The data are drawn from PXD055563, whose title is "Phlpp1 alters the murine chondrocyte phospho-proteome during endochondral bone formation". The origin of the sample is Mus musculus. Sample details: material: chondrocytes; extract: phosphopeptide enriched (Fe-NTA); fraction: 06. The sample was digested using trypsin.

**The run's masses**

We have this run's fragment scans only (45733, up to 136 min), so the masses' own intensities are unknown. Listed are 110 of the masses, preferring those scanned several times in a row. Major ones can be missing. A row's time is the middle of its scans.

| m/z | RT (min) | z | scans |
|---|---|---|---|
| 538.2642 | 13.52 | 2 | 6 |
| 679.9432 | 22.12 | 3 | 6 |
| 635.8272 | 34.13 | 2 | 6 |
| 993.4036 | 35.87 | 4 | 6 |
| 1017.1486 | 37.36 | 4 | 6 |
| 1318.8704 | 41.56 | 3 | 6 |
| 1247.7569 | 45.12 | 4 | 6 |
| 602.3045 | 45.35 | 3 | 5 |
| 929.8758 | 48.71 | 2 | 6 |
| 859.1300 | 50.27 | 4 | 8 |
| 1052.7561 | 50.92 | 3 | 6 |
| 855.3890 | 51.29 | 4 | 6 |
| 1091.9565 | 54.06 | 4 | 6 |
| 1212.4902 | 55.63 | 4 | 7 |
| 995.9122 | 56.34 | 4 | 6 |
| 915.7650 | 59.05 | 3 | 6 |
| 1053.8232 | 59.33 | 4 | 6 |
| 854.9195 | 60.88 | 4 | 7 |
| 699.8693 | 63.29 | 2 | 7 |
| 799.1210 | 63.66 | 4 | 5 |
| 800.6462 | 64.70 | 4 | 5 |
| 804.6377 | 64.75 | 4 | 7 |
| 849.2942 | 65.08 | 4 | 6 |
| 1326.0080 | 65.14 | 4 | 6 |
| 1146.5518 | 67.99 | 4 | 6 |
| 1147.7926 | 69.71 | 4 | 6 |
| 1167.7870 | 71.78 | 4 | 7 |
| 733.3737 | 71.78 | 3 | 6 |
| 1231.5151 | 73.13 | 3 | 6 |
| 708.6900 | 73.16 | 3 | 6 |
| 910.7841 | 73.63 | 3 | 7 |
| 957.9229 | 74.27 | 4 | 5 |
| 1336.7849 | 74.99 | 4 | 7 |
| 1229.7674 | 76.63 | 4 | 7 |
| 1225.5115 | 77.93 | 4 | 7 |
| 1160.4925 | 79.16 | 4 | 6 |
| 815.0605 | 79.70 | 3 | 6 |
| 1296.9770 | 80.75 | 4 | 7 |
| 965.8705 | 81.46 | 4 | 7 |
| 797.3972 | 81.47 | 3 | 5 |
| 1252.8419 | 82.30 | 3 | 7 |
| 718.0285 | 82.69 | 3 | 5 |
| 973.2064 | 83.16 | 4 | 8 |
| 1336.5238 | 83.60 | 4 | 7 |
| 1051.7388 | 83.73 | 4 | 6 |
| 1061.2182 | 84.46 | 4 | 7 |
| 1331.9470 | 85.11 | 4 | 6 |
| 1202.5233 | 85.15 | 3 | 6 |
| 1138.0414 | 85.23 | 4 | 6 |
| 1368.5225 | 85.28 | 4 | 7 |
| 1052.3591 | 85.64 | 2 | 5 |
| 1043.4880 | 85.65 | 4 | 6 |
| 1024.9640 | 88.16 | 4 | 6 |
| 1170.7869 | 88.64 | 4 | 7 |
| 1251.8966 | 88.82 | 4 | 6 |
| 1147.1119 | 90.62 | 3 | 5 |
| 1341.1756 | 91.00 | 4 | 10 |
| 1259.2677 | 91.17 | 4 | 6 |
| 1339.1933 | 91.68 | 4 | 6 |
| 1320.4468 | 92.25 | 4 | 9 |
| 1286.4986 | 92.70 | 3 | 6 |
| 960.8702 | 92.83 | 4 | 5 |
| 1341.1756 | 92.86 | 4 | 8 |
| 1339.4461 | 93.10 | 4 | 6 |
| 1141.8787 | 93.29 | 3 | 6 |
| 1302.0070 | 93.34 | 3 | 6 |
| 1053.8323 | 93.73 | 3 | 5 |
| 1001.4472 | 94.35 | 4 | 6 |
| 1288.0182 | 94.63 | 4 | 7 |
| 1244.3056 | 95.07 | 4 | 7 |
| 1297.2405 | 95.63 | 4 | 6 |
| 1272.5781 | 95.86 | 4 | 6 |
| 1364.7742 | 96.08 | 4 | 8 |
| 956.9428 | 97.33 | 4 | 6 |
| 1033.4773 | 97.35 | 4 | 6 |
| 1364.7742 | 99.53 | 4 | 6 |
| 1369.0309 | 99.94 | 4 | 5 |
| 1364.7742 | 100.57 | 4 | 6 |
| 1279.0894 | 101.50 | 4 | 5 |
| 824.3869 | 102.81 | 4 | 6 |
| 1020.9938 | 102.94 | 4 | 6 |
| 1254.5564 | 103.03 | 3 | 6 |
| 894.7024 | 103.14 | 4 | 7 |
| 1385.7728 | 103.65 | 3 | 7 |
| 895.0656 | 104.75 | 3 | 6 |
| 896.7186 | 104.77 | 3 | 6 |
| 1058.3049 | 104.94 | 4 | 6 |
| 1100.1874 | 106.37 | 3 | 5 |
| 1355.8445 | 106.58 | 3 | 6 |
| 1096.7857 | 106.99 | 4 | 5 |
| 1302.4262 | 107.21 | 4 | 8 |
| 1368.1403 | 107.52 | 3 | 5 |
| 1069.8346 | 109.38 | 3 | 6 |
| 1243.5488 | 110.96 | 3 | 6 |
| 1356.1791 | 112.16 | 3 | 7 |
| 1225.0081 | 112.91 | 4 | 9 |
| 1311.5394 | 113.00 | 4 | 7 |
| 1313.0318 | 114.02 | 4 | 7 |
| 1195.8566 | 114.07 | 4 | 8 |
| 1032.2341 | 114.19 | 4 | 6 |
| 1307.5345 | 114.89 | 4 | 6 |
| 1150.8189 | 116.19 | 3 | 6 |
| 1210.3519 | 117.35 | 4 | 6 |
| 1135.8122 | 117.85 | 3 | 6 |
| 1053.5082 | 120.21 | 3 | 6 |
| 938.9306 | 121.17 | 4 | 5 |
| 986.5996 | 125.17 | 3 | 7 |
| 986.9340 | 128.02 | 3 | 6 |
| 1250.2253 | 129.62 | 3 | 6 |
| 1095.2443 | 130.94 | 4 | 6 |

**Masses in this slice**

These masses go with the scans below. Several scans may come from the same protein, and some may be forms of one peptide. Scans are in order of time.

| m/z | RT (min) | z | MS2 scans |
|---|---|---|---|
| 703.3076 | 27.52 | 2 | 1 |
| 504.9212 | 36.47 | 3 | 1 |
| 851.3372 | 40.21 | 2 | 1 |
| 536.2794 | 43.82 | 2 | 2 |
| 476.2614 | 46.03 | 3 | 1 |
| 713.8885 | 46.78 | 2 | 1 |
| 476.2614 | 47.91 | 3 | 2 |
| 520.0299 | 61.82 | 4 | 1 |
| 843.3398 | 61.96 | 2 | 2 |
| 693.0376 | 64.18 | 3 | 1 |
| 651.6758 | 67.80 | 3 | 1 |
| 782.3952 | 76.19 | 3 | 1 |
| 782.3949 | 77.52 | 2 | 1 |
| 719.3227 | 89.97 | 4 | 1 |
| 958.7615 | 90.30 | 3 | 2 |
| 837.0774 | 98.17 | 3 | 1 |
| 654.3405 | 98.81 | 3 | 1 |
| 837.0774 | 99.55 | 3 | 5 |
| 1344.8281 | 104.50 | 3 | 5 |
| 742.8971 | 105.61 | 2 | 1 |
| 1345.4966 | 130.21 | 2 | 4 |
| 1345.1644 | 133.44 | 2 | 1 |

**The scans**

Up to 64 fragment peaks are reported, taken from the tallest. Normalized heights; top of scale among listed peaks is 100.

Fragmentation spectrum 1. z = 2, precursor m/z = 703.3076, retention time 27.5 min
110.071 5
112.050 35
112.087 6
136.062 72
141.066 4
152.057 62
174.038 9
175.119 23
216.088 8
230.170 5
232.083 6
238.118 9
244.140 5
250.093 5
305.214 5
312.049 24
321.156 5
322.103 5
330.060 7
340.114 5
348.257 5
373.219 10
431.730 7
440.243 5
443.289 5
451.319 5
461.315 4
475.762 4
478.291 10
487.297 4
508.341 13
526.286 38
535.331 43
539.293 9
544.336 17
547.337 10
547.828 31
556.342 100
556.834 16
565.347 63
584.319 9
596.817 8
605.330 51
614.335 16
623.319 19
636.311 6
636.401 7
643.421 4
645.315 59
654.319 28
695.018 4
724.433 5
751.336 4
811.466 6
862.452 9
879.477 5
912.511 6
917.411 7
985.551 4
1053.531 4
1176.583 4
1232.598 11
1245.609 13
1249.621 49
Proposed peptide: no peptide assigned

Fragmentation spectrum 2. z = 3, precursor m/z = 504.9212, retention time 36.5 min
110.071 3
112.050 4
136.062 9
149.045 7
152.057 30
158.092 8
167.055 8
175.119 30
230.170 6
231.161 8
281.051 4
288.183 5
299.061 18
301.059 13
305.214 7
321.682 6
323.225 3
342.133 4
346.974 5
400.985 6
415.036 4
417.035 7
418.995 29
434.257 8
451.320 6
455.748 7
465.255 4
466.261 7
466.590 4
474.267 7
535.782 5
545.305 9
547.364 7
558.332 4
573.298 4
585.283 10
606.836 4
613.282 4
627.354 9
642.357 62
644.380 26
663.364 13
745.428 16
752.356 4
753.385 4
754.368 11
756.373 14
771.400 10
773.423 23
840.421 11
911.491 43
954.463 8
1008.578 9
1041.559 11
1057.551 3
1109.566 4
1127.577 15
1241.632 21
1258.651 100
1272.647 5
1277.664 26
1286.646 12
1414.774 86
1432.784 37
Proposed peptide: [TMTpro]-RNS[Phospho]EPAEGLR (0.99)
Protein: Death domain-associated protein 6 (Daxx, O35613)
What each peak is: y1 +R 175.119 | y4 +EGL 474.267 | y5 +A 545.305 | y6 +P 642.357 | y6^2 321.682 | y7 +E 771.400 | b1^2 +[TMTpro]-R 231.161 | b2^2 +N 288.183 | b8^2 613.282 | y1-NH3 158.092 | y7-H2O 753.385 | y7-NH3 754.368 | y8-H3PO4 840.421 | y9-H3PO4 954.463 | b2-NH3 558.332 | b3-H3PO4 644.380 | b4-H3PO4 773.423 | b7-H3PO4^2 535.782 | b8-H3PO4 1127.577 | a2 547.364 | whole tag 305.214

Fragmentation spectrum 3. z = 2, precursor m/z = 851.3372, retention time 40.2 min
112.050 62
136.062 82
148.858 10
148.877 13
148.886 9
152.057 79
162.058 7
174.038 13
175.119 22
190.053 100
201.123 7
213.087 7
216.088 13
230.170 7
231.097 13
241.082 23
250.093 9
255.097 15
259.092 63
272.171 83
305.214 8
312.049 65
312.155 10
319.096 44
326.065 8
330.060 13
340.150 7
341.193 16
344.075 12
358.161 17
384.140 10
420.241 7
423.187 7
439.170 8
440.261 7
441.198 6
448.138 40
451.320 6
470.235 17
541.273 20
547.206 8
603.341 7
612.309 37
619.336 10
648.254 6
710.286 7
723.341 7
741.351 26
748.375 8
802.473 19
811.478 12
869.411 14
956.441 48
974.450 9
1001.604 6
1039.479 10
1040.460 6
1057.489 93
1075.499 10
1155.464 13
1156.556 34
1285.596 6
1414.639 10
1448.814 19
Proposed peptide: [Acetyl]-M[Oxidation]EEVTSQEAAES[Phospho]PR (0.99)
Protein: Zinc finger protein 655 (Znf655, Q9CZP3)
What each peak is: y1 +R 175.119 | y2 +P 272.171 | y3 +S[Phospho] 439.170 | y6 +AAE 710.286 | y10 1155.464 | b1 +[Acetyl]-M[Oxidation] 190.053 | b2 +E 319.096 | b3 +E 448.138 | b4 +V 547.206 | b5 +T 648.254 | y3-H3PO4 341.193 | y4-H3PO4 470.235 | y5-H3PO4 541.273 | y6-H3PO4 612.309 | y7-H3PO4 741.351 | y8-H3PO4 869.411 | y9-H3PO4 956.441 | y10-H3PO4 1057.489 | y11-H3PO4 1156.556 | y12-H3PO4 1285.596 | y13-H3PO4 1414.639 | b2-CH4SO 255.097 | b3-CH4SO 384.140 | a1 162.058 | VT internal 201.123 | EE-CO internal 231.097 | EE-H2O internal 241.082 | EE internal 259.092 | EEV-H2O internal 340.150 | EEV internal 358.161

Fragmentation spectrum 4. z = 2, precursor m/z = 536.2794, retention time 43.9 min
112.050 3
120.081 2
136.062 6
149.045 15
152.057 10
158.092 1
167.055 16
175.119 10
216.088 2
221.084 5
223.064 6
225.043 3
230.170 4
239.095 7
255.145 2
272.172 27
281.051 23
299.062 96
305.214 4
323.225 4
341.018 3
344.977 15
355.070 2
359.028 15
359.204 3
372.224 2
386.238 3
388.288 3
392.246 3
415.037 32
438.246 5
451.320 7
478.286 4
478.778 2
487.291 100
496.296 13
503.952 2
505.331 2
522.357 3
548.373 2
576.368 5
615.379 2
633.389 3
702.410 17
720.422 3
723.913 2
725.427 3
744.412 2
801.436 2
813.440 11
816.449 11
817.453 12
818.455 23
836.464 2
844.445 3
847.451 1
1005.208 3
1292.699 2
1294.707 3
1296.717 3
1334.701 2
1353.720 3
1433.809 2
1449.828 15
Proposed peptide: [TMTpro]-SLAGS[Phospho]PR (0.99)
Protein: B-cell lymphoma 6 protein homolog (Bcl6, P41183)
What each peak is: y1 +R 175.119 | y2 +P 272.172 | b1 +[TMTpro]-S 392.246 | b2 +L 505.331 | b3 +A 576.368 | b4 +G 633.389 | y1-NH3 158.092 | y2-NH3 255.145 | b4-H2O 615.379 | b5-H3PO4 702.410 | a3 548.373 | p-H3PO4^2 487.291 | whole tag 305.214

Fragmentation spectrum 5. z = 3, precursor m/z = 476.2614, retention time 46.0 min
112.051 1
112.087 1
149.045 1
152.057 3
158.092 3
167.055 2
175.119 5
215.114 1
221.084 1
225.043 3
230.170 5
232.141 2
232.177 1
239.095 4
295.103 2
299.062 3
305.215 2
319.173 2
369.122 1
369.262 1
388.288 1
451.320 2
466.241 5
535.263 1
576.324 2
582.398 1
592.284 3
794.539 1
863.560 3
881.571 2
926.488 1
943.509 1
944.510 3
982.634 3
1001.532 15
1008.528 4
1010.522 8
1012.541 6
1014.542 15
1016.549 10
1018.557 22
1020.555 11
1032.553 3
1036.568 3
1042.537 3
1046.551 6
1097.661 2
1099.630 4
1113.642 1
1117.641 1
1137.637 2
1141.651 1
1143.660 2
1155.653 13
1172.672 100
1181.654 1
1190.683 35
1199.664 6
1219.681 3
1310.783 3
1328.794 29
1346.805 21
Proposed peptide: [TMTpro]-K[TMTpro]GS[Phospho]FSGR (0.90)
Protein: Pleckstrin homology-like domain family B member 1 (Phldb1, Q6PDH0)
What each peak is: y1 +R 175.119 | y2 +G 232.141 | y3 +S 319.173 | y4 +F 466.241 | b1^2 +[TMTpro]-K[TMTpro] 369.262 | b2 +G 794.539 | y1-NH3 158.092 | y2-NH3 215.114 | y5-H3PO4 535.263 | y6-H3PO4 592.284 | b3-H3PO4 863.560 | b3-NH3 944.510 | b5-H3PO4 1097.661 | R-NH3 immonium 112.087 | whole tag 305.215

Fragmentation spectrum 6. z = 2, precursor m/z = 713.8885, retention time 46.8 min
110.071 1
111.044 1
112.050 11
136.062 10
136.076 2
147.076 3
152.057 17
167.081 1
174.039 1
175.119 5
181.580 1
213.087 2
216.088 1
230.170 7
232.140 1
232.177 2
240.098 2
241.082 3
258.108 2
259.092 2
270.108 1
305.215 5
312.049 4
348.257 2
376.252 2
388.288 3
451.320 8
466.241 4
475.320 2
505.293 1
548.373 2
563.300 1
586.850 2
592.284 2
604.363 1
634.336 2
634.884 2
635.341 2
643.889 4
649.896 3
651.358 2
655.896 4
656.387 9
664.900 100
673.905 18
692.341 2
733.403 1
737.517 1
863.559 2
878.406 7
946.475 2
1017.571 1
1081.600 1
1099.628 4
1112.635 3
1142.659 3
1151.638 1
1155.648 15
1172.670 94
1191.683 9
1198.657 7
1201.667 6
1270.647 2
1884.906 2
The same neutral mass as scan 5, at another charge. Recurring here: scan 5's y1, y2 and y4.
Proposed peptide: [TMTpro]-K[TMTpro]GS[Phospho]FSGR (0.95)
Protein: Pleckstrin homology-like domain family B member 1 (Phldb1, Q6PDH0)
What each peak is: y1 +R 175.119 | y2 +G 232.140 | y4 +FS 466.241 | b1 +[TMTpro]-K[TMTpro] 737.517 | y6-H3PO4 592.284 | b3-H3PO4 863.559 | p-H3PO4^2 664.900 | whole tag 305.215

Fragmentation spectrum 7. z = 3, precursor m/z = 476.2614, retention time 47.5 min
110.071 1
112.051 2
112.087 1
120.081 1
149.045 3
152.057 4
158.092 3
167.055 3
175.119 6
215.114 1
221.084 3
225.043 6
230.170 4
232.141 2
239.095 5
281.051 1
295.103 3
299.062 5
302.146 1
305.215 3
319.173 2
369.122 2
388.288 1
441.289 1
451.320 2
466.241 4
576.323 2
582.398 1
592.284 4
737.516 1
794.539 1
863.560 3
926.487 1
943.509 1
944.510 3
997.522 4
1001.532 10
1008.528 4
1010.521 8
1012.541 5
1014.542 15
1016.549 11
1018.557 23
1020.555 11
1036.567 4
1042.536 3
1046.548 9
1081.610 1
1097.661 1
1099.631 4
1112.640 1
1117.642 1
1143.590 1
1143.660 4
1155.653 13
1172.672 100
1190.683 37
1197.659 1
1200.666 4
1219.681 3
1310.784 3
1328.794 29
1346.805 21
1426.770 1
The same precursor as scan 5. Recurring here: that scan's b2, y1, y2, y3 and y4.
Proposed peptide: [TMTpro]-K[TMTpro]GS[Phospho]FSGR (0.90)
Protein: Pleckstrin homology-like domain family B member 1 (Phldb1, Q6PDH0)
What each peak is: y1 +R 175.119 | y2 +G 232.141 | y3 +S 319.173 | y4 +F 466.241 | b1 +[TMTpro]-K[TMTpro] 737.516 | b2 +G 794.539 | y1-NH3 158.092 | y2-NH3 215.114 | y3-NH3 302.146 | y6-H3PO4 592.284 | b3-H3PO4 863.560 | b3-NH3 944.510 | b5-H3PO4 1097.661 | p 1426.770 | R-NH3 immonium 112.087 | F immonium 120.081 | whole tag 305.215

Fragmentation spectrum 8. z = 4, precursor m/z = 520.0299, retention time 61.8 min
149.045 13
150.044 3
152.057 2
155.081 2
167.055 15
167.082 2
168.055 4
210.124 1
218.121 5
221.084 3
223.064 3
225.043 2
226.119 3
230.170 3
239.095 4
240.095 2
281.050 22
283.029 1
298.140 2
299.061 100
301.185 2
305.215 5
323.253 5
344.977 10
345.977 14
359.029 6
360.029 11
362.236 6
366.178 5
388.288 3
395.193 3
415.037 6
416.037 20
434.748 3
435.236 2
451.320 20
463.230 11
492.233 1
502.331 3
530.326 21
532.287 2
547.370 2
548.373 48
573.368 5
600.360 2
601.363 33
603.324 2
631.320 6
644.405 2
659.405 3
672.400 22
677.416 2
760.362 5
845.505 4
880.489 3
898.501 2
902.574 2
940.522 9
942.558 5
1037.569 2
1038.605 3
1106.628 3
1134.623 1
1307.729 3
Proposed peptide: [TMTpro]-GPAAAPGAAS[Phospho]PPAEPK[TMTpro] (0.99)
Protein: Ubiquilin-2 (Ubqln2, Q9QZM0)
What each peak is: y1 +K[TMTpro] 451.320 | y2 +P 548.373 | y3 +E 677.416 | y5 +PA 845.505 | y6 +P 942.558 | b1 +[TMTpro]-G 362.236 | b3 +PA 530.326 | b4 +A 601.363 | b5 +A 672.400 | y3-H2O 659.405 | y11-H3PO4 1307.729 | b10-H3PO4 1037.569 | b11-H3PO4 1134.623 | a3 502.331 | a4 573.368 | a5 644.405 | APG internal 226.119 | PAE internal 298.140 | PPAE internal 395.193 | whole tag 305.215

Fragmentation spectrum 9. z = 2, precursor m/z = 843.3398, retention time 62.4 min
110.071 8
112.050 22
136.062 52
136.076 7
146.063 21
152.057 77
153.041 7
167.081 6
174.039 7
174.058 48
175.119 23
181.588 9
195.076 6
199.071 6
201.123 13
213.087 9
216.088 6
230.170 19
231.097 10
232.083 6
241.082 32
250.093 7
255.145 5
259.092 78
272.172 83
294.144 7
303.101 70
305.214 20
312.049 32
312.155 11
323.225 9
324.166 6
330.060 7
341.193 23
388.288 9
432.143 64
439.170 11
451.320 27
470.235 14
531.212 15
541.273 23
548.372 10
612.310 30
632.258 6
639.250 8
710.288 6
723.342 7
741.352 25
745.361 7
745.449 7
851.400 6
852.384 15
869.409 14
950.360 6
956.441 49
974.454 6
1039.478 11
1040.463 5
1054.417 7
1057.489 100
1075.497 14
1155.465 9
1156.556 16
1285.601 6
Compared with scan 3, this peptide measures about 15.99 Da lighter. Recurring here: scan 3's y1, y2, y3, y6 and y10. Moved by the same mass: scan 3's b1 to 174.058, b2 to 303.101, b3 to 432.143, b4 to 531.212, b5 to 632.258.
Proposed peptide: [Acetyl]-MEEVTSQEAAES[Phospho]PR (0.99)
Protein: Zinc finger protein 655 (Znf655, Q9CZP3)
What each peak is: y1 +R 175.119 | y2 +P 272.172 | y3 +S[Phospho] 439.170 | y5 +AE 639.250 | y6 +A 710.288 | y9 +SQE 1054.417 | y10 +T 1155.465 | b1 +[Acetyl]-M 174.058 | b2 +E 303.101 | b3 +E 432.143 | b4 +V 531.212 | b5 +T 632.258 | y2-NH3 255.145 | y3-H3PO4 341.193 | y4-H3PO4 470.235 | y5-H3PO4 541.273 | y6-H3PO4 612.310 | y7-H3PO4 741.352 | y8-H3PO4 869.409 | y8-NH3 950.360 | y9-H3PO4 956.441 | y10-H3PO4 1057.489 | y11-H3PO4 1156.556 | y12-H3PO4 1285.601 | a1 146.063 | VT internal 201.123 | EE-CO internal 231.097 | EE-H2O internal 241.082 | EE internal 259.092

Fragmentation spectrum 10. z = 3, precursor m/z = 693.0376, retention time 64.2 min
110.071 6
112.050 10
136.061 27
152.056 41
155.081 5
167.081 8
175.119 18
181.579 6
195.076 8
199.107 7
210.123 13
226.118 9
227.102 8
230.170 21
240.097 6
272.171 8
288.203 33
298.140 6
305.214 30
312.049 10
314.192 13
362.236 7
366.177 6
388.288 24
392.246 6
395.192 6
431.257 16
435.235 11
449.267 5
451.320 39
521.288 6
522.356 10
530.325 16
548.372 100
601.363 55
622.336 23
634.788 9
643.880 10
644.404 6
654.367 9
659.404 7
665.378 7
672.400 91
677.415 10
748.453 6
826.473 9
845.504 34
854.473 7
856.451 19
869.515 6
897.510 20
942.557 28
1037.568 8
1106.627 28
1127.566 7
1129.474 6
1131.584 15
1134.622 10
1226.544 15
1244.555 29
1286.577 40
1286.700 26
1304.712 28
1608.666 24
Same neutral mass as scan 8, at another charge, but 2 min later. Recurring here: that scan's b3, b4, b5, y1, y2, y3, y5 and y6.
Proposed peptide: [TMTpro]-GPAAAPGAAS[Phospho]PPAEPK[TMTpro] (0.99)
Protein: Ubiquilin-2 (Ubqln2, Q9QZM0)
What each peak is: y1 +K[TMTpro] 451.320 | y2 +P 548.372 | y3 +E 677.415 | y4 +A 748.453 | y5 +P 845.504 | y6 +P 942.557 | b1 +[TMTpro]-G 362.236 | b3 +PA 530.325 | b4 +A 601.363 | b5 +A 672.400 | b7 +PG 826.473 | b8 +A 897.510 | y3-H2O 659.404 | y11-H3PO4^2 654.367 | b10-H3PO4 1037.568 | b11-H3PO4 1134.622 | a5 644.404 | a8 869.515 | APG internal 226.118 | PAE internal 298.140 | PPAE internal 395.192 | whole tag 305.214

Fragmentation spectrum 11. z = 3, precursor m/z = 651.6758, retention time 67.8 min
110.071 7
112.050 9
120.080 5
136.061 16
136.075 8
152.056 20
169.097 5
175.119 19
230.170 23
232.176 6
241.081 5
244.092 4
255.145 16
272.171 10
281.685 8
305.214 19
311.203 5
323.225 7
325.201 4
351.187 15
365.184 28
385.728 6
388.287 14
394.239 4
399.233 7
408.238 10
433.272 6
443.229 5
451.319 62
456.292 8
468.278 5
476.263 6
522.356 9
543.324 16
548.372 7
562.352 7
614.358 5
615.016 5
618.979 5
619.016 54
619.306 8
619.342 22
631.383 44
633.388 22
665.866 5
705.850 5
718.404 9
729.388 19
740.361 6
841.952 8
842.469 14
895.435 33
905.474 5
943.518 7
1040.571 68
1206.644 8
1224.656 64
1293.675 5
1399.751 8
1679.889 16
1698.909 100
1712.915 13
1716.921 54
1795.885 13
Proposed peptide: [TMTpro]-TRS[Phospho]PSPTLGESLAPR (0.95)
Protein: Pleckstrin homology-like domain family B member 1 (Phldb1, Q6PDH0)
What each peak is: y1 +R 175.119 | y2 +P 272.171 | y4 +LA 456.292 | y5 +S 543.324 | y7 +GE 729.388 | y8 +L 842.469 | y9 +T 943.518 | y10 +P 1040.571 | y12 +PS 1224.656 | b2^2 +[TMTpro]-TR 281.685 | b3^2 +S[Phospho] 365.184 | b10^2 705.850 | y2-NH3 255.145 | y13-H3PO4 1293.675 | b3-H3PO4 631.383 | b5-H2O 895.435 | b5-H3PO4^2 408.238 | b11-H3PO4 1399.751 | b11-H2O^2 740.361 | p-H3PO4^3 619.016 | AP internal 169.097 | whole tag 305.214

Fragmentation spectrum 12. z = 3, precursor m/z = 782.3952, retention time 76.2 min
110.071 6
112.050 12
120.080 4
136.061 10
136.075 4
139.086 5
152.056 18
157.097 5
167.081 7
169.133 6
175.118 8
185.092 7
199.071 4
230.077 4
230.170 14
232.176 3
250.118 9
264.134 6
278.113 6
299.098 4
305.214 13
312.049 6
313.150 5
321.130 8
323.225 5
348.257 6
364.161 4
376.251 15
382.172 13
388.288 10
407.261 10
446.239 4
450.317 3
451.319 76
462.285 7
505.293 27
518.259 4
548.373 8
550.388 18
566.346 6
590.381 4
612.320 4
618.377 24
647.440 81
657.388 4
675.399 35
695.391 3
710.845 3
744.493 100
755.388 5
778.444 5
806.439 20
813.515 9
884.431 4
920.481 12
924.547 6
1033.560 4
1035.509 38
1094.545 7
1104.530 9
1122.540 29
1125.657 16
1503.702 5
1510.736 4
Proposed peptide: [TMTpro]-AELGMNDSPSQS[Phospho]PPVK[TMTpro] (0.98)
Protein: Acetyl-coenzyme A synthetase, cytoplasmic (Acss2, Q9QXG4)
What each peak is: y1 +K[TMTpro] 451.319 | y2 +V 550.388 | y3 +P 647.440 | y4 +P 744.493 | y8^2 612.320 | b1 +[TMTpro]-A 376.251 | b2 +E 505.293 | b3 +L 618.377 | b4 +G 675.399 | b5 +M 806.439 | b6 +N 920.481 | b7 +D 1035.509 | b8 +S 1122.540 | y5-H3PO4 813.515 | y5-H3PO4^2 407.261 | y8-H3PO4 1125.657 | b4-H2O 657.388 | b8-H2O 1104.530 | b12-H3PO4 1503.702 | a1 348.257 | a3 590.381 | a5 778.444 | a8 1094.545 | SP-CO internal 157.097 | SP-H2O internal 167.081 | SP internal 185.092 | ND internal 230.077 | PSQ internal 313.150 | whole tag 305.214

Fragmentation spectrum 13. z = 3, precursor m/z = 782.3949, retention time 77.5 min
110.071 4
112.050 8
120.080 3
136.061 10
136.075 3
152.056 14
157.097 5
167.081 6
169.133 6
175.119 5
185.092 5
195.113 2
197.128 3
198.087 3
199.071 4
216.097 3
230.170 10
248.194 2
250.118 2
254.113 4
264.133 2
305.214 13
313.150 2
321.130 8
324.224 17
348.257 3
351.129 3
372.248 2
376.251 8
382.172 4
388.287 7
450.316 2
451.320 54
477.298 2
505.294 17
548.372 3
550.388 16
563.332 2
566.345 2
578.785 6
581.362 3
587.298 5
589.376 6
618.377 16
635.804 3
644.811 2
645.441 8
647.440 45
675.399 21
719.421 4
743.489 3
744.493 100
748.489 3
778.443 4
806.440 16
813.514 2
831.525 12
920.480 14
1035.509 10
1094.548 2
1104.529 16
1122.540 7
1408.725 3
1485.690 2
The same precursor as scan 12. A modification may sit on another residue here, which would move the fragments between the two sites. Shared peaks include scan 12's b5, b6, b7, b8, y1, y2, y3 and y4.
Proposed peptide: [TMTpro]-AELGMNDSPS[Phospho]QSPPVK[TMTpro] (0.95)
Protein: Acetyl-coenzyme A synthetase, cytoplasmic (Acss2, Q9QXG4)
What each peak is: y1 +K[TMTpro] 451.320 | y2 +V 550.388 | y3 +P 647.440 | y3^2 324.224 | y4 +P 744.493 | y5 +S 831.525 | b1 +[TMTpro]-A 376.251 | b2 +E 505.294 | b3 +L 618.377 | b4 +G 675.399 | b5 +M 806.440 | b6 +N 920.480 | b7 +D 1035.509 | b8 +S 1122.540 | y5-H2O 813.514 | y8-H3PO4^2 563.332 | b8-H2O 1104.529 | a1 348.257 | a2 477.298 | a5 778.443 | a8 1094.548 | SP-CO internal 157.097 | SP-H2O internal 167.081 | PV-CO internal 169.133 | SP internal 185.092 | PP internal 195.113 | PV internal 197.128 | QS-H2O internal 198.087 | QS internal 216.097 | QSP internal 313.150 | whole tag 305.214

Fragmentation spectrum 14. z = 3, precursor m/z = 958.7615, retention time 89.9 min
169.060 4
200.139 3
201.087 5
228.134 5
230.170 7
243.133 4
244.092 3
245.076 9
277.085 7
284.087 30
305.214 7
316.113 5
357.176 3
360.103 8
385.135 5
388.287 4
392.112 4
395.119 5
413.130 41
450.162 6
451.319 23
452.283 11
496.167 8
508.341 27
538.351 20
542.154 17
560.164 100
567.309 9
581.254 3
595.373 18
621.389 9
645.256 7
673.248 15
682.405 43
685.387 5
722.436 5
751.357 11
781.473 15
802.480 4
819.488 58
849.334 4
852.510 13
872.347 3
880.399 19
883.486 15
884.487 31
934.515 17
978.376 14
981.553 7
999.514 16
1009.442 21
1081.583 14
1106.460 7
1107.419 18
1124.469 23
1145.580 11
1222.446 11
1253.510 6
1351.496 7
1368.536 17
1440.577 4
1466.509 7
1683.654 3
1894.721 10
Proposed peptide: [TMTpro]-FDS[Phospho]DEEDEDAENLEAVSSGK[TMTpro] (0.99)
Protein: Arginine/serine-rich protein PNISR (Pnisr, A2AJT4)
What each peak is: y1 +K[TMTpro] 451.319 | y2 +G 508.341 | y3 +S 595.373 | y4 +S 682.405 | y5 +V 781.473 | y6 +A 852.510 | y7 +E 981.553 | b1 +[TMTpro]-F 452.283 | b2 +D 567.309 | b4 +S[Phospho]D 849.334 | b5 +E 978.376 | b6 +E 1107.419 | b7 +D 1222.446 | b8 +E 1351.496 | b9 +D 1466.509 | b4-H3PO4 751.357 | b5-H3PO4 880.399 | b6-H3PO4 1009.442 | b7-H3PO4 1124.469 | b8-H3PO4 1253.510 | b9-H3PO4 1368.536 | EDA internal 316.113 | ENL internal 357.176 | DED internal 360.103 | whole tag 305.214

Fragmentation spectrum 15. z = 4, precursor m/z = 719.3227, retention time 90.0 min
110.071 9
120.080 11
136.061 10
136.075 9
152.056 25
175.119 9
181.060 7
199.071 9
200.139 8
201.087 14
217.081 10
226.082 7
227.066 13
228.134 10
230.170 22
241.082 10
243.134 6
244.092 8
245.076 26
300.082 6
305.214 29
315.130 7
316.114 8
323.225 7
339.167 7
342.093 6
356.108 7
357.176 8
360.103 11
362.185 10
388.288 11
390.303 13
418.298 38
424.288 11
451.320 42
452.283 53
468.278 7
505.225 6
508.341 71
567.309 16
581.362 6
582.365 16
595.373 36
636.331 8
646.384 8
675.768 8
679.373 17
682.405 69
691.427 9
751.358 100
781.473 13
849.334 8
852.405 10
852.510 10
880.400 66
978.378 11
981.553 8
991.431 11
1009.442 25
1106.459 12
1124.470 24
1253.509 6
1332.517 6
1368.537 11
Same neutral mass as scan 14, in a different charge state and at about the same time. Recurring here: scan 14's b5, y1, y2, y3, y4, y5, y6 and y7.
Proposed peptide: [TMTpro]-FDS[Phospho]DEEDEDAENLEAVSSGK[TMTpro] (0.99)
Protein: Arginine/serine-rich protein PNISR (Pnisr, A2AJT4)
What each peak is: y1 +K[TMTpro] 451.320 | y2 +G 508.341 | y3 +S 595.373 | y4 +S 682.405 | y5 +V 781.473 | y6 +A 852.510 | y7 +E 981.553 | b1 +[TMTpro]-F 452.283 | b2 +D 567.309 | b4 +S[Phospho]D 849.334 | b5 +E 978.378 | b3-H3PO4 636.331 | b4-H3PO4 751.358 | b5-H3PO4 880.400 | b6-H3PO4 1009.442 | b7-H3PO4 1124.470 | b8-H3PO4 1253.509 | b9-H3PO4 1368.537 | a1 424.288 | NL-CO internal 200.139 | AE internal 201.087 | DE-CO internal 217.081 | EN-H2O internal 226.082 | DE-H2O internal 227.066 | NL internal 228.134 | LE internal 243.134 | EN internal 244.092 | DE internal 245.076 | AEN internal 315.130 | EDA internal 316.114 | ENL-H2O internal 339.167 | DED-H2O internal 342.093 | ENL internal 357.176 | DED internal 360.103 | F immonium 120.080 | whole tag 305.214

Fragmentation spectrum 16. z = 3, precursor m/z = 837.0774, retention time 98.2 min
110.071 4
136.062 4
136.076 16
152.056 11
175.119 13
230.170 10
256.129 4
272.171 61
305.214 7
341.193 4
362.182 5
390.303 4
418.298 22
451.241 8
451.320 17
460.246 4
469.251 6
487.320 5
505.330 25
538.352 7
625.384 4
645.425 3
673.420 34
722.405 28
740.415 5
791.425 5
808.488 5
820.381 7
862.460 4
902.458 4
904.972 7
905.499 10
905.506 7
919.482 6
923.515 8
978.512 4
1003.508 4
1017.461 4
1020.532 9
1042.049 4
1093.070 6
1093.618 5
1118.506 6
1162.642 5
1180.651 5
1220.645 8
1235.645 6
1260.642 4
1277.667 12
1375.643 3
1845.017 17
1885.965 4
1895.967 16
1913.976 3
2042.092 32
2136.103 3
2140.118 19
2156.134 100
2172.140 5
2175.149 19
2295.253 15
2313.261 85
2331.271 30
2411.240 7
Proposed peptide: [TMTpro]-LSPAYSLGSLTGAS[Phospho]PRQS[Phospho]PR (0.98)
Protein: Pleckstrin homology-like domain family B member 1 (Phldb1, Q6PDH0)
What each peak is: y1 +R 175.119 | y2 +P 272.171 | y6 820.381 | b1 +[TMTpro]-L 418.298 | b2 +S 505.330 | b4 +PA 673.420 | b6 +YS 923.515 | b8 +LG 1093.618 | b9 +S 1180.651 | y3-H3PO4 341.193 | y4-H3PO4 469.251 | y6-H3PO4 722.405 | y9-H3PO4 1017.461 | y10-H3PO4 1118.506 | y13-H3PO4 1375.643 | b2-H2O 487.320 | b6-H2O 905.506 | b9-H2O 1162.642 | b16-H3PO4 1845.017 | a1 390.303 | a4 645.425 | SPA internal 256.129 | Y immonium 136.076 | whole tag 305.214

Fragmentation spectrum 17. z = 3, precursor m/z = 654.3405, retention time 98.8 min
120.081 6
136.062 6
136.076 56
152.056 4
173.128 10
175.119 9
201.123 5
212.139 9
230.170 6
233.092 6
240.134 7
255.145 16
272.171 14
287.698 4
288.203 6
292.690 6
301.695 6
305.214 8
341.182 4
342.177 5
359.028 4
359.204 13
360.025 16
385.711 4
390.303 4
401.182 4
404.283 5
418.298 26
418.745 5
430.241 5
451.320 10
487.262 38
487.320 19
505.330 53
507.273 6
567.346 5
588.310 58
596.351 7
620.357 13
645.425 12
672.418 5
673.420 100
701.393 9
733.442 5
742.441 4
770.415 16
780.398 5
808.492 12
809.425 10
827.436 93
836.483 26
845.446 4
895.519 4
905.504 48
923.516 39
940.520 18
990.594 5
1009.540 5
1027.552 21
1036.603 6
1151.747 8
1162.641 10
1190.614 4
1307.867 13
Relative to scan 16, this peptide measures about 548.21 Da lighter. The peaks in common include scan 16's b1, b2, b4, b6, y1 and y2.
Proposed peptide: [TMTpro]-LSPAYSLGS[Phospho]LTGASPR (0.99)
Protein: Pleckstrin homology-like domain family B member 1 (Phldb1, Q6PDH0)
What each peak is: y1 +R 175.119 | y2 +P 272.171 | y3 +S 359.204 | y4 +A 430.241 | y5 +G 487.262 | y6 +T 588.310 | y7 +L 701.393 | b1 +[TMTpro]-L 418.298 | b2 +S 505.330 | b4 +PA 673.420 | b5 +Y 836.483 | b6 +S 923.516 | b7 +L 1036.603 | y2-NH3 255.145 | y3-NH3 342.177 | y8-H3PO4 770.415 | y8-H3PO4^2 385.711 | y9-H3PO4 827.436 | y10-H3PO4 940.520 | y11-H3PO4 1027.552 | y12-H3PO4 1190.614 | b2-H2O 487.320 | b6-H2O 905.504 | b9-H3PO4 1162.641 | a1 390.303 | a4 645.425 | a5 808.492 | a6 895.519 | SL-CO internal 173.128 | SL internal 201.123 | Y immonium 136.076 | whole tag 305.214

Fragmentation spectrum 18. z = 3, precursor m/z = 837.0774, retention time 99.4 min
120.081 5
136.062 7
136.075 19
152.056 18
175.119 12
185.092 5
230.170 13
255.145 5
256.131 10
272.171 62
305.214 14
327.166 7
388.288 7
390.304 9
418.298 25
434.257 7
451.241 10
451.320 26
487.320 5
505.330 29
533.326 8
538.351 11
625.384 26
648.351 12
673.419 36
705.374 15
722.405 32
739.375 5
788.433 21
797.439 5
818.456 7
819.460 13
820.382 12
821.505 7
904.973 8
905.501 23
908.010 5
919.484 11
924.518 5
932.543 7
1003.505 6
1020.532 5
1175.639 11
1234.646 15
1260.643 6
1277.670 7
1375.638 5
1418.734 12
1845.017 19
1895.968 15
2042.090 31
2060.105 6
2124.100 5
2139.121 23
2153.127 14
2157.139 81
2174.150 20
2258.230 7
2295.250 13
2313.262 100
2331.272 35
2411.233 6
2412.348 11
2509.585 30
The same precursor as scan 16. Recurring here: that scan's b1, b2, b4, y1, y2 and y6.
Proposed peptide: [TMTpro]-LSPAYSLGSLTGAS[Phospho]PRQS[Phospho]PR (0.65) / [TMTpro]-LSPAYS[Phospho]LGSLTGASPRQS[Phospho]PR (0.20)
Localization is not certain.
Protein: Pleckstrin homology-like domain family B member 1 (Phldb1, Q6PDH0)
What each peak is (top candidate): y1 +R 175.119 | y2 +P 272.171 | y6 820.382 | b1 +[TMTpro]-L 418.298 | b2 +S 505.330 | b4 +PA 673.419 | y2-NH3 255.145 | y6-H3PO4 722.405 | y13-H3PO4 1375.638 | b2-H2O 487.320 | b6-H2O 905.501 | b16-H3PO4 1845.017 | a1 390.304 | SPA internal 256.131 | Y immonium 136.075 | whole tag 305.214

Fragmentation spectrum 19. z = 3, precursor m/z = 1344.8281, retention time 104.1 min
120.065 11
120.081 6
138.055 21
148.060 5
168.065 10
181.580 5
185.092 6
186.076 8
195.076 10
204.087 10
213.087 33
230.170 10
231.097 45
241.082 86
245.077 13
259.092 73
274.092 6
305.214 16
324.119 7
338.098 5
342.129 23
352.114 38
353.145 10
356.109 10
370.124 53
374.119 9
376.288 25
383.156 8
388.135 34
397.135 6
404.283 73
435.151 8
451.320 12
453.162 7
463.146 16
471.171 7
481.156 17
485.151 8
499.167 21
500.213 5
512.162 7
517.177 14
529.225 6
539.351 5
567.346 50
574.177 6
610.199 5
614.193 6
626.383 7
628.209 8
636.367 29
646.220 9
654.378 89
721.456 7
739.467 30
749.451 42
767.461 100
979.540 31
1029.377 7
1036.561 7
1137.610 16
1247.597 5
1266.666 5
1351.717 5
Proposed peptide: [TMTpro]-VYSLPDGTFS[Phospho]S[Phospho]EEDEEDEEEEEEEEEEEET (0.30) / [TMTpro]-VYSLPDGTFSS[Phospho]EEDEEDEEEEEEEEEEEET[Phospho] (0.30) / [TMTpro]-VYSLPDGTFS[Phospho]SEEDEEDEEEEEEEEEEEET[Phospho] (0.25)
Localization is not certain.
Protein: Eukaryotic translation initiation factor 3 subunit D (Eif3d, O70194)
What each peak is (top candidate): y1 +T 120.065 | b1 +[TMTpro]-V 404.283 | b2 +Y 567.346 | b3 +S 654.378 | b4 +L 767.461 | b6 +PD 979.540 | b7 +G 1036.561 | b8 +T 1137.610 | y2-H2O 231.097 | b3-H2O 636.367 | b4-H2O 749.451 | b9-H2O 1266.666 | a1 376.288 | a2 539.351 | a3 626.383 | a4 739.467 | PD-CO internal 185.092 | PD internal 213.087 | EE-H2O internal 241.082 | ED internal 245.077 | EE internal 259.092 | EED-H2O internal 356.109 | EEE-H2O internal 370.124 | EED internal 374.119 | EEE internal 388.135 | EEEE internal 517.177 | F immonium 120.081 | whole tag 305.214

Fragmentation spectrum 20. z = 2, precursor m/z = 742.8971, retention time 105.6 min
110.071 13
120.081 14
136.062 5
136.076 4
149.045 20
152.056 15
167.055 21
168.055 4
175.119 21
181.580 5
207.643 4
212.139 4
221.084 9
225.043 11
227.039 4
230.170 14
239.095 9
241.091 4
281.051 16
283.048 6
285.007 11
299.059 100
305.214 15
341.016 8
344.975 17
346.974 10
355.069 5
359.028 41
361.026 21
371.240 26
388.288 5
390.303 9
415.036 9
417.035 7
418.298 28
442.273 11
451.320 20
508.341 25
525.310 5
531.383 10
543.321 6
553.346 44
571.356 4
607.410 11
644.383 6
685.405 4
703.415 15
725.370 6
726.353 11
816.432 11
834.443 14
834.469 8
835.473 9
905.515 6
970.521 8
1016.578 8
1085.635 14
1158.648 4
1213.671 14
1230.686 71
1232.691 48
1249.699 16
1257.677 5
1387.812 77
Proposed peptide: [TMTpro]-LLMGDLS[Phospho]PVR (0.99)
Protein: ATP-binding cassette sub-family F member 3 (Abcf3, Q8K268)
What each peak is: y1 +R 175.119 | y3 +PV 371.240 | b1 +[TMTpro]-L 418.298 | b2 +L 531.383 | b5 +MGD 834.469 | y5-H3PO4 553.346 | b7-H3PO4 1016.578 | a1 390.303 | whole tag 305.214

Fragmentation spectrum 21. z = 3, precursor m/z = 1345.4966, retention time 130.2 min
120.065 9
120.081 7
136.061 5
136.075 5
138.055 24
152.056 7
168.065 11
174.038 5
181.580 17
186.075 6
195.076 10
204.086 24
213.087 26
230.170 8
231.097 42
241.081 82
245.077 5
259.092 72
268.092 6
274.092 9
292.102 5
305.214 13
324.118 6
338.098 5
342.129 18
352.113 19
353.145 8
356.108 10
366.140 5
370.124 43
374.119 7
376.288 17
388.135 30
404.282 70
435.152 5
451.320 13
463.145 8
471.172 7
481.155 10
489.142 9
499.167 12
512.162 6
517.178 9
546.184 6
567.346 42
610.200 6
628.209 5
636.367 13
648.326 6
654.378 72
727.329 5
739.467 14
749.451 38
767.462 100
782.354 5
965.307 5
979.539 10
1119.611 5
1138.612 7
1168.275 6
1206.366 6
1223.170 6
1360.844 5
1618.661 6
Proposed peptide: [TMTpro]-VYSLPDGT[Phospho]FS[Phospho]SEEDEEDEEEEEEEEEEEET at M+2 (0.20) / [TMTpro]-VYSLPDGT[Phospho]FSS[Phospho]EEDEEDEEEEEEEEEEEET at M+2 (0.15) / [TMTpro]-VYSLPDGT[Phospho]FSSEEDEEDEEEEEEEEEEEET[Phospho] at M+2 (0.15) / [TMTpro]-VYSLPDGTFS[Phospho]S[Phospho]EEDEEDEEEEEEEEEEEET at M+2 (0.15)
Localization is not certain.
Protein: Eukaryotic translation initiation factor 3 subunit D (Eif3d, O70194), if the peptide is right
What each peak is (top candidate): y1 +T 120.065 | b1 +[TMTpro]-V 404.282 | b2 +Y 567.346 | b3 +S 654.378 | b4 +L 767.462 | b6 +PD 979.539 | b11 1618.661 | y2-H2O 231.097 | b3-H2O 636.367 | b4-H2O 749.451 | a1 376.288 | a4 739.467 | PD internal 213.087 | EE-H2O internal 241.081 | ED internal 245.077 | EE internal 259.092 | EED-H2O internal 356.108 | EEE-H2O internal 370.124 | EED internal 374.119 | EEE internal 388.135 | DEED internal 489.142 | EEEE internal 517.178 | F immonium 120.081 | Y immonium 136.075 | whole tag 305.214

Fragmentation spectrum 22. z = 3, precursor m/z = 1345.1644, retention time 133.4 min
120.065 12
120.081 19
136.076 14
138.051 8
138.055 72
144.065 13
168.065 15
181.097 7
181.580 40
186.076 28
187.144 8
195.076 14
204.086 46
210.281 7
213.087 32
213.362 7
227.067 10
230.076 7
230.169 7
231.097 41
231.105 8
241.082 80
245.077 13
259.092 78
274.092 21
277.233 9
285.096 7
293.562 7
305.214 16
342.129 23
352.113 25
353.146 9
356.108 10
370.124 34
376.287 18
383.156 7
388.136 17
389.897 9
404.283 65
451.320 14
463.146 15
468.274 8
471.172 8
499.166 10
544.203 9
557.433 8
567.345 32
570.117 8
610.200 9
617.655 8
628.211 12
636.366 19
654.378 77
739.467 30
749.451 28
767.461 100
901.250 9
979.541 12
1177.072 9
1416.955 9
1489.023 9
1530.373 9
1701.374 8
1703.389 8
Proposed peptide: [TMTpro]-VYSLPDGTFS[Phospho]S[Phospho]EEDEEDEEEEEEEEEEEET at M+1 (0.10) / [TMTpro]-VYSLPDGT[Phospho]FSS[Phospho]EEDEEDEEEEEEEEEEEET at M+1 (0.10) / [TMTpro]-VYSLPDGT[Phospho]FSSEEDEEDEEEEEEEEEEEET[Phospho] at M+1 (0.10) / [TMTpro]-VYSLPDGT[Phospho]FS[Phospho]SEEDEEDEEEEEEEEEEEET at M+1 (0.10)
Localization is not certain.
Protein: Eukaryotic translation initiation factor 3 subunit D (Eif3d, O70194), if the peptide is right
What each peak is (top candidate): y1 +T 120.065 | b1 +[TMTpro]-V 404.283 | b2 +Y 567.345 | b3 +S 654.378 | b4 +L 767.461 | b6 +PD 979.541 | y2-H2O 231.097 | b3-H2O 636.366 | b4-H2O 749.451 | a1 376.287 | a4 739.467 | EEE-H2O internal 370.124 | EEE internal 388.136 | F immonium 120.081 | Y immonium 136.076 | whole tag 305.214

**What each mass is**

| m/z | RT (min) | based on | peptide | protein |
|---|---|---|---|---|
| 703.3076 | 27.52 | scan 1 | not assigned | - |
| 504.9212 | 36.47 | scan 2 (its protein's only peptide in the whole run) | [TMTpro]-RNS[Phospho]EPAEGLR | Daxx (rests on one peptide) |
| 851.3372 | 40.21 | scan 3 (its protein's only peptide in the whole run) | [Acetyl]-M[Oxidation]EEVTSQEAAES[Phospho]PR | Znf655 (rests on one peptide) |
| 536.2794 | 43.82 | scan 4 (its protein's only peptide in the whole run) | [TMTpro]-SLAGS[Phospho]PR | Bcl6 (rests on one peptide) |
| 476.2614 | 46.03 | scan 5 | [TMTpro]-K[TMTpro]GS[Phospho]FSGR | Phldb1 |
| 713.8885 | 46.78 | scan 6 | [TMTpro]-K[TMTpro]GS[Phospho]FSGR | Phldb1 |
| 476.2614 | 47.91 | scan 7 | [TMTpro]-K[TMTpro]GS[Phospho]FSGR | Phldb1 |
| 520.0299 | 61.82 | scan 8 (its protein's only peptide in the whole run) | [TMTpro]-GPAAAPGAAS[Phospho]PPAEPK[TMTpro] | Ubqln2 (rests on one peptide) |
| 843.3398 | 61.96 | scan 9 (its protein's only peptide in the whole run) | [Acetyl]-MEEVTSQEAAES[Phospho]PR | Znf655 (rests on one peptide) |
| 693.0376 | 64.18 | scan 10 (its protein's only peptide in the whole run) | [TMTpro]-GPAAAPGAAS[Phospho]PPAEPK[TMTpro] | Ubqln2 (rests on one peptide) |
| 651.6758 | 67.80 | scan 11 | [TMTpro]-TRS[Phospho]PSPTLGESLAPR | Phldb1 |
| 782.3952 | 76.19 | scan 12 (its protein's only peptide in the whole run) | [TMTpro]-AELGMNDSPSQS[Phospho]PPVK[TMTpro] | Acss2 (rests on one peptide) |
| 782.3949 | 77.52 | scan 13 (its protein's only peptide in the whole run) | [TMTpro]-AELGMNDSPS[Phospho]QSPPVK[TMTpro] | Acss2 (rests on one peptide) |
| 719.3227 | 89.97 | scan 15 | [TMTpro]-FDS[Phospho]DEEDEDAENLEAVSSGK[TMTpro] | Pnisr |
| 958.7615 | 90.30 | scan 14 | [TMTpro]-FDS[Phospho]DEEDEDAENLEAVSSGK[TMTpro] | Pnisr |
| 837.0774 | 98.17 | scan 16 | [TMTpro]-LSPAYSLGSLTGAS[Phospho]PRQS[Phospho]PR | Phldb1 |
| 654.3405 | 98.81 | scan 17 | [TMTpro]-LSPAYSLGS[Phospho]LTGASPR | Phldb1 |
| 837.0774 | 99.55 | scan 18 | [TMTpro]-LSPAYSLGSLTGAS[Phospho]PRQS[Phospho]PR (site uncertain) | Phldb1 |
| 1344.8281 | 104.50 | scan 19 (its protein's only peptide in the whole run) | [TMTpro]-VYSLPDGTFS[Phospho]S[Phospho]EEDEEDEEEEEEEEEEEET (site uncertain) | Eif3d (rests on one peptide) |
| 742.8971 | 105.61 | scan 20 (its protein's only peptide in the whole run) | [TMTpro]-LLMGDLS[Phospho]PVR | Abcf3 (rests on one peptide) |
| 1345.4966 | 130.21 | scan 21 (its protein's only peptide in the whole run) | [TMTpro]-VYSLPDGT[Phospho]FS[Phospho]SEEDEEDEEEEEEEEEEEET at M+2 (only a guess) | Eif3d, if the peptide is right (rests on one peptide) |
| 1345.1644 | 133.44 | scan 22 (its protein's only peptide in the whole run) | [TMTpro]-VYSLPDGTFS[Phospho]S[Phospho]EEDEEDEEEEEEEEEEEET at M+1 (only a guess) | Eif3d, if the peptide is right (rests on one peptide) |

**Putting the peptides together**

- Scans 5, 6, 7, 11, 16, 17 and 18: 4 peptides of Pleckstrin homology-like domain family B member 1 (Phldb1, Q6PDH0). These scans cover residues 518-559 of its 1371 residues.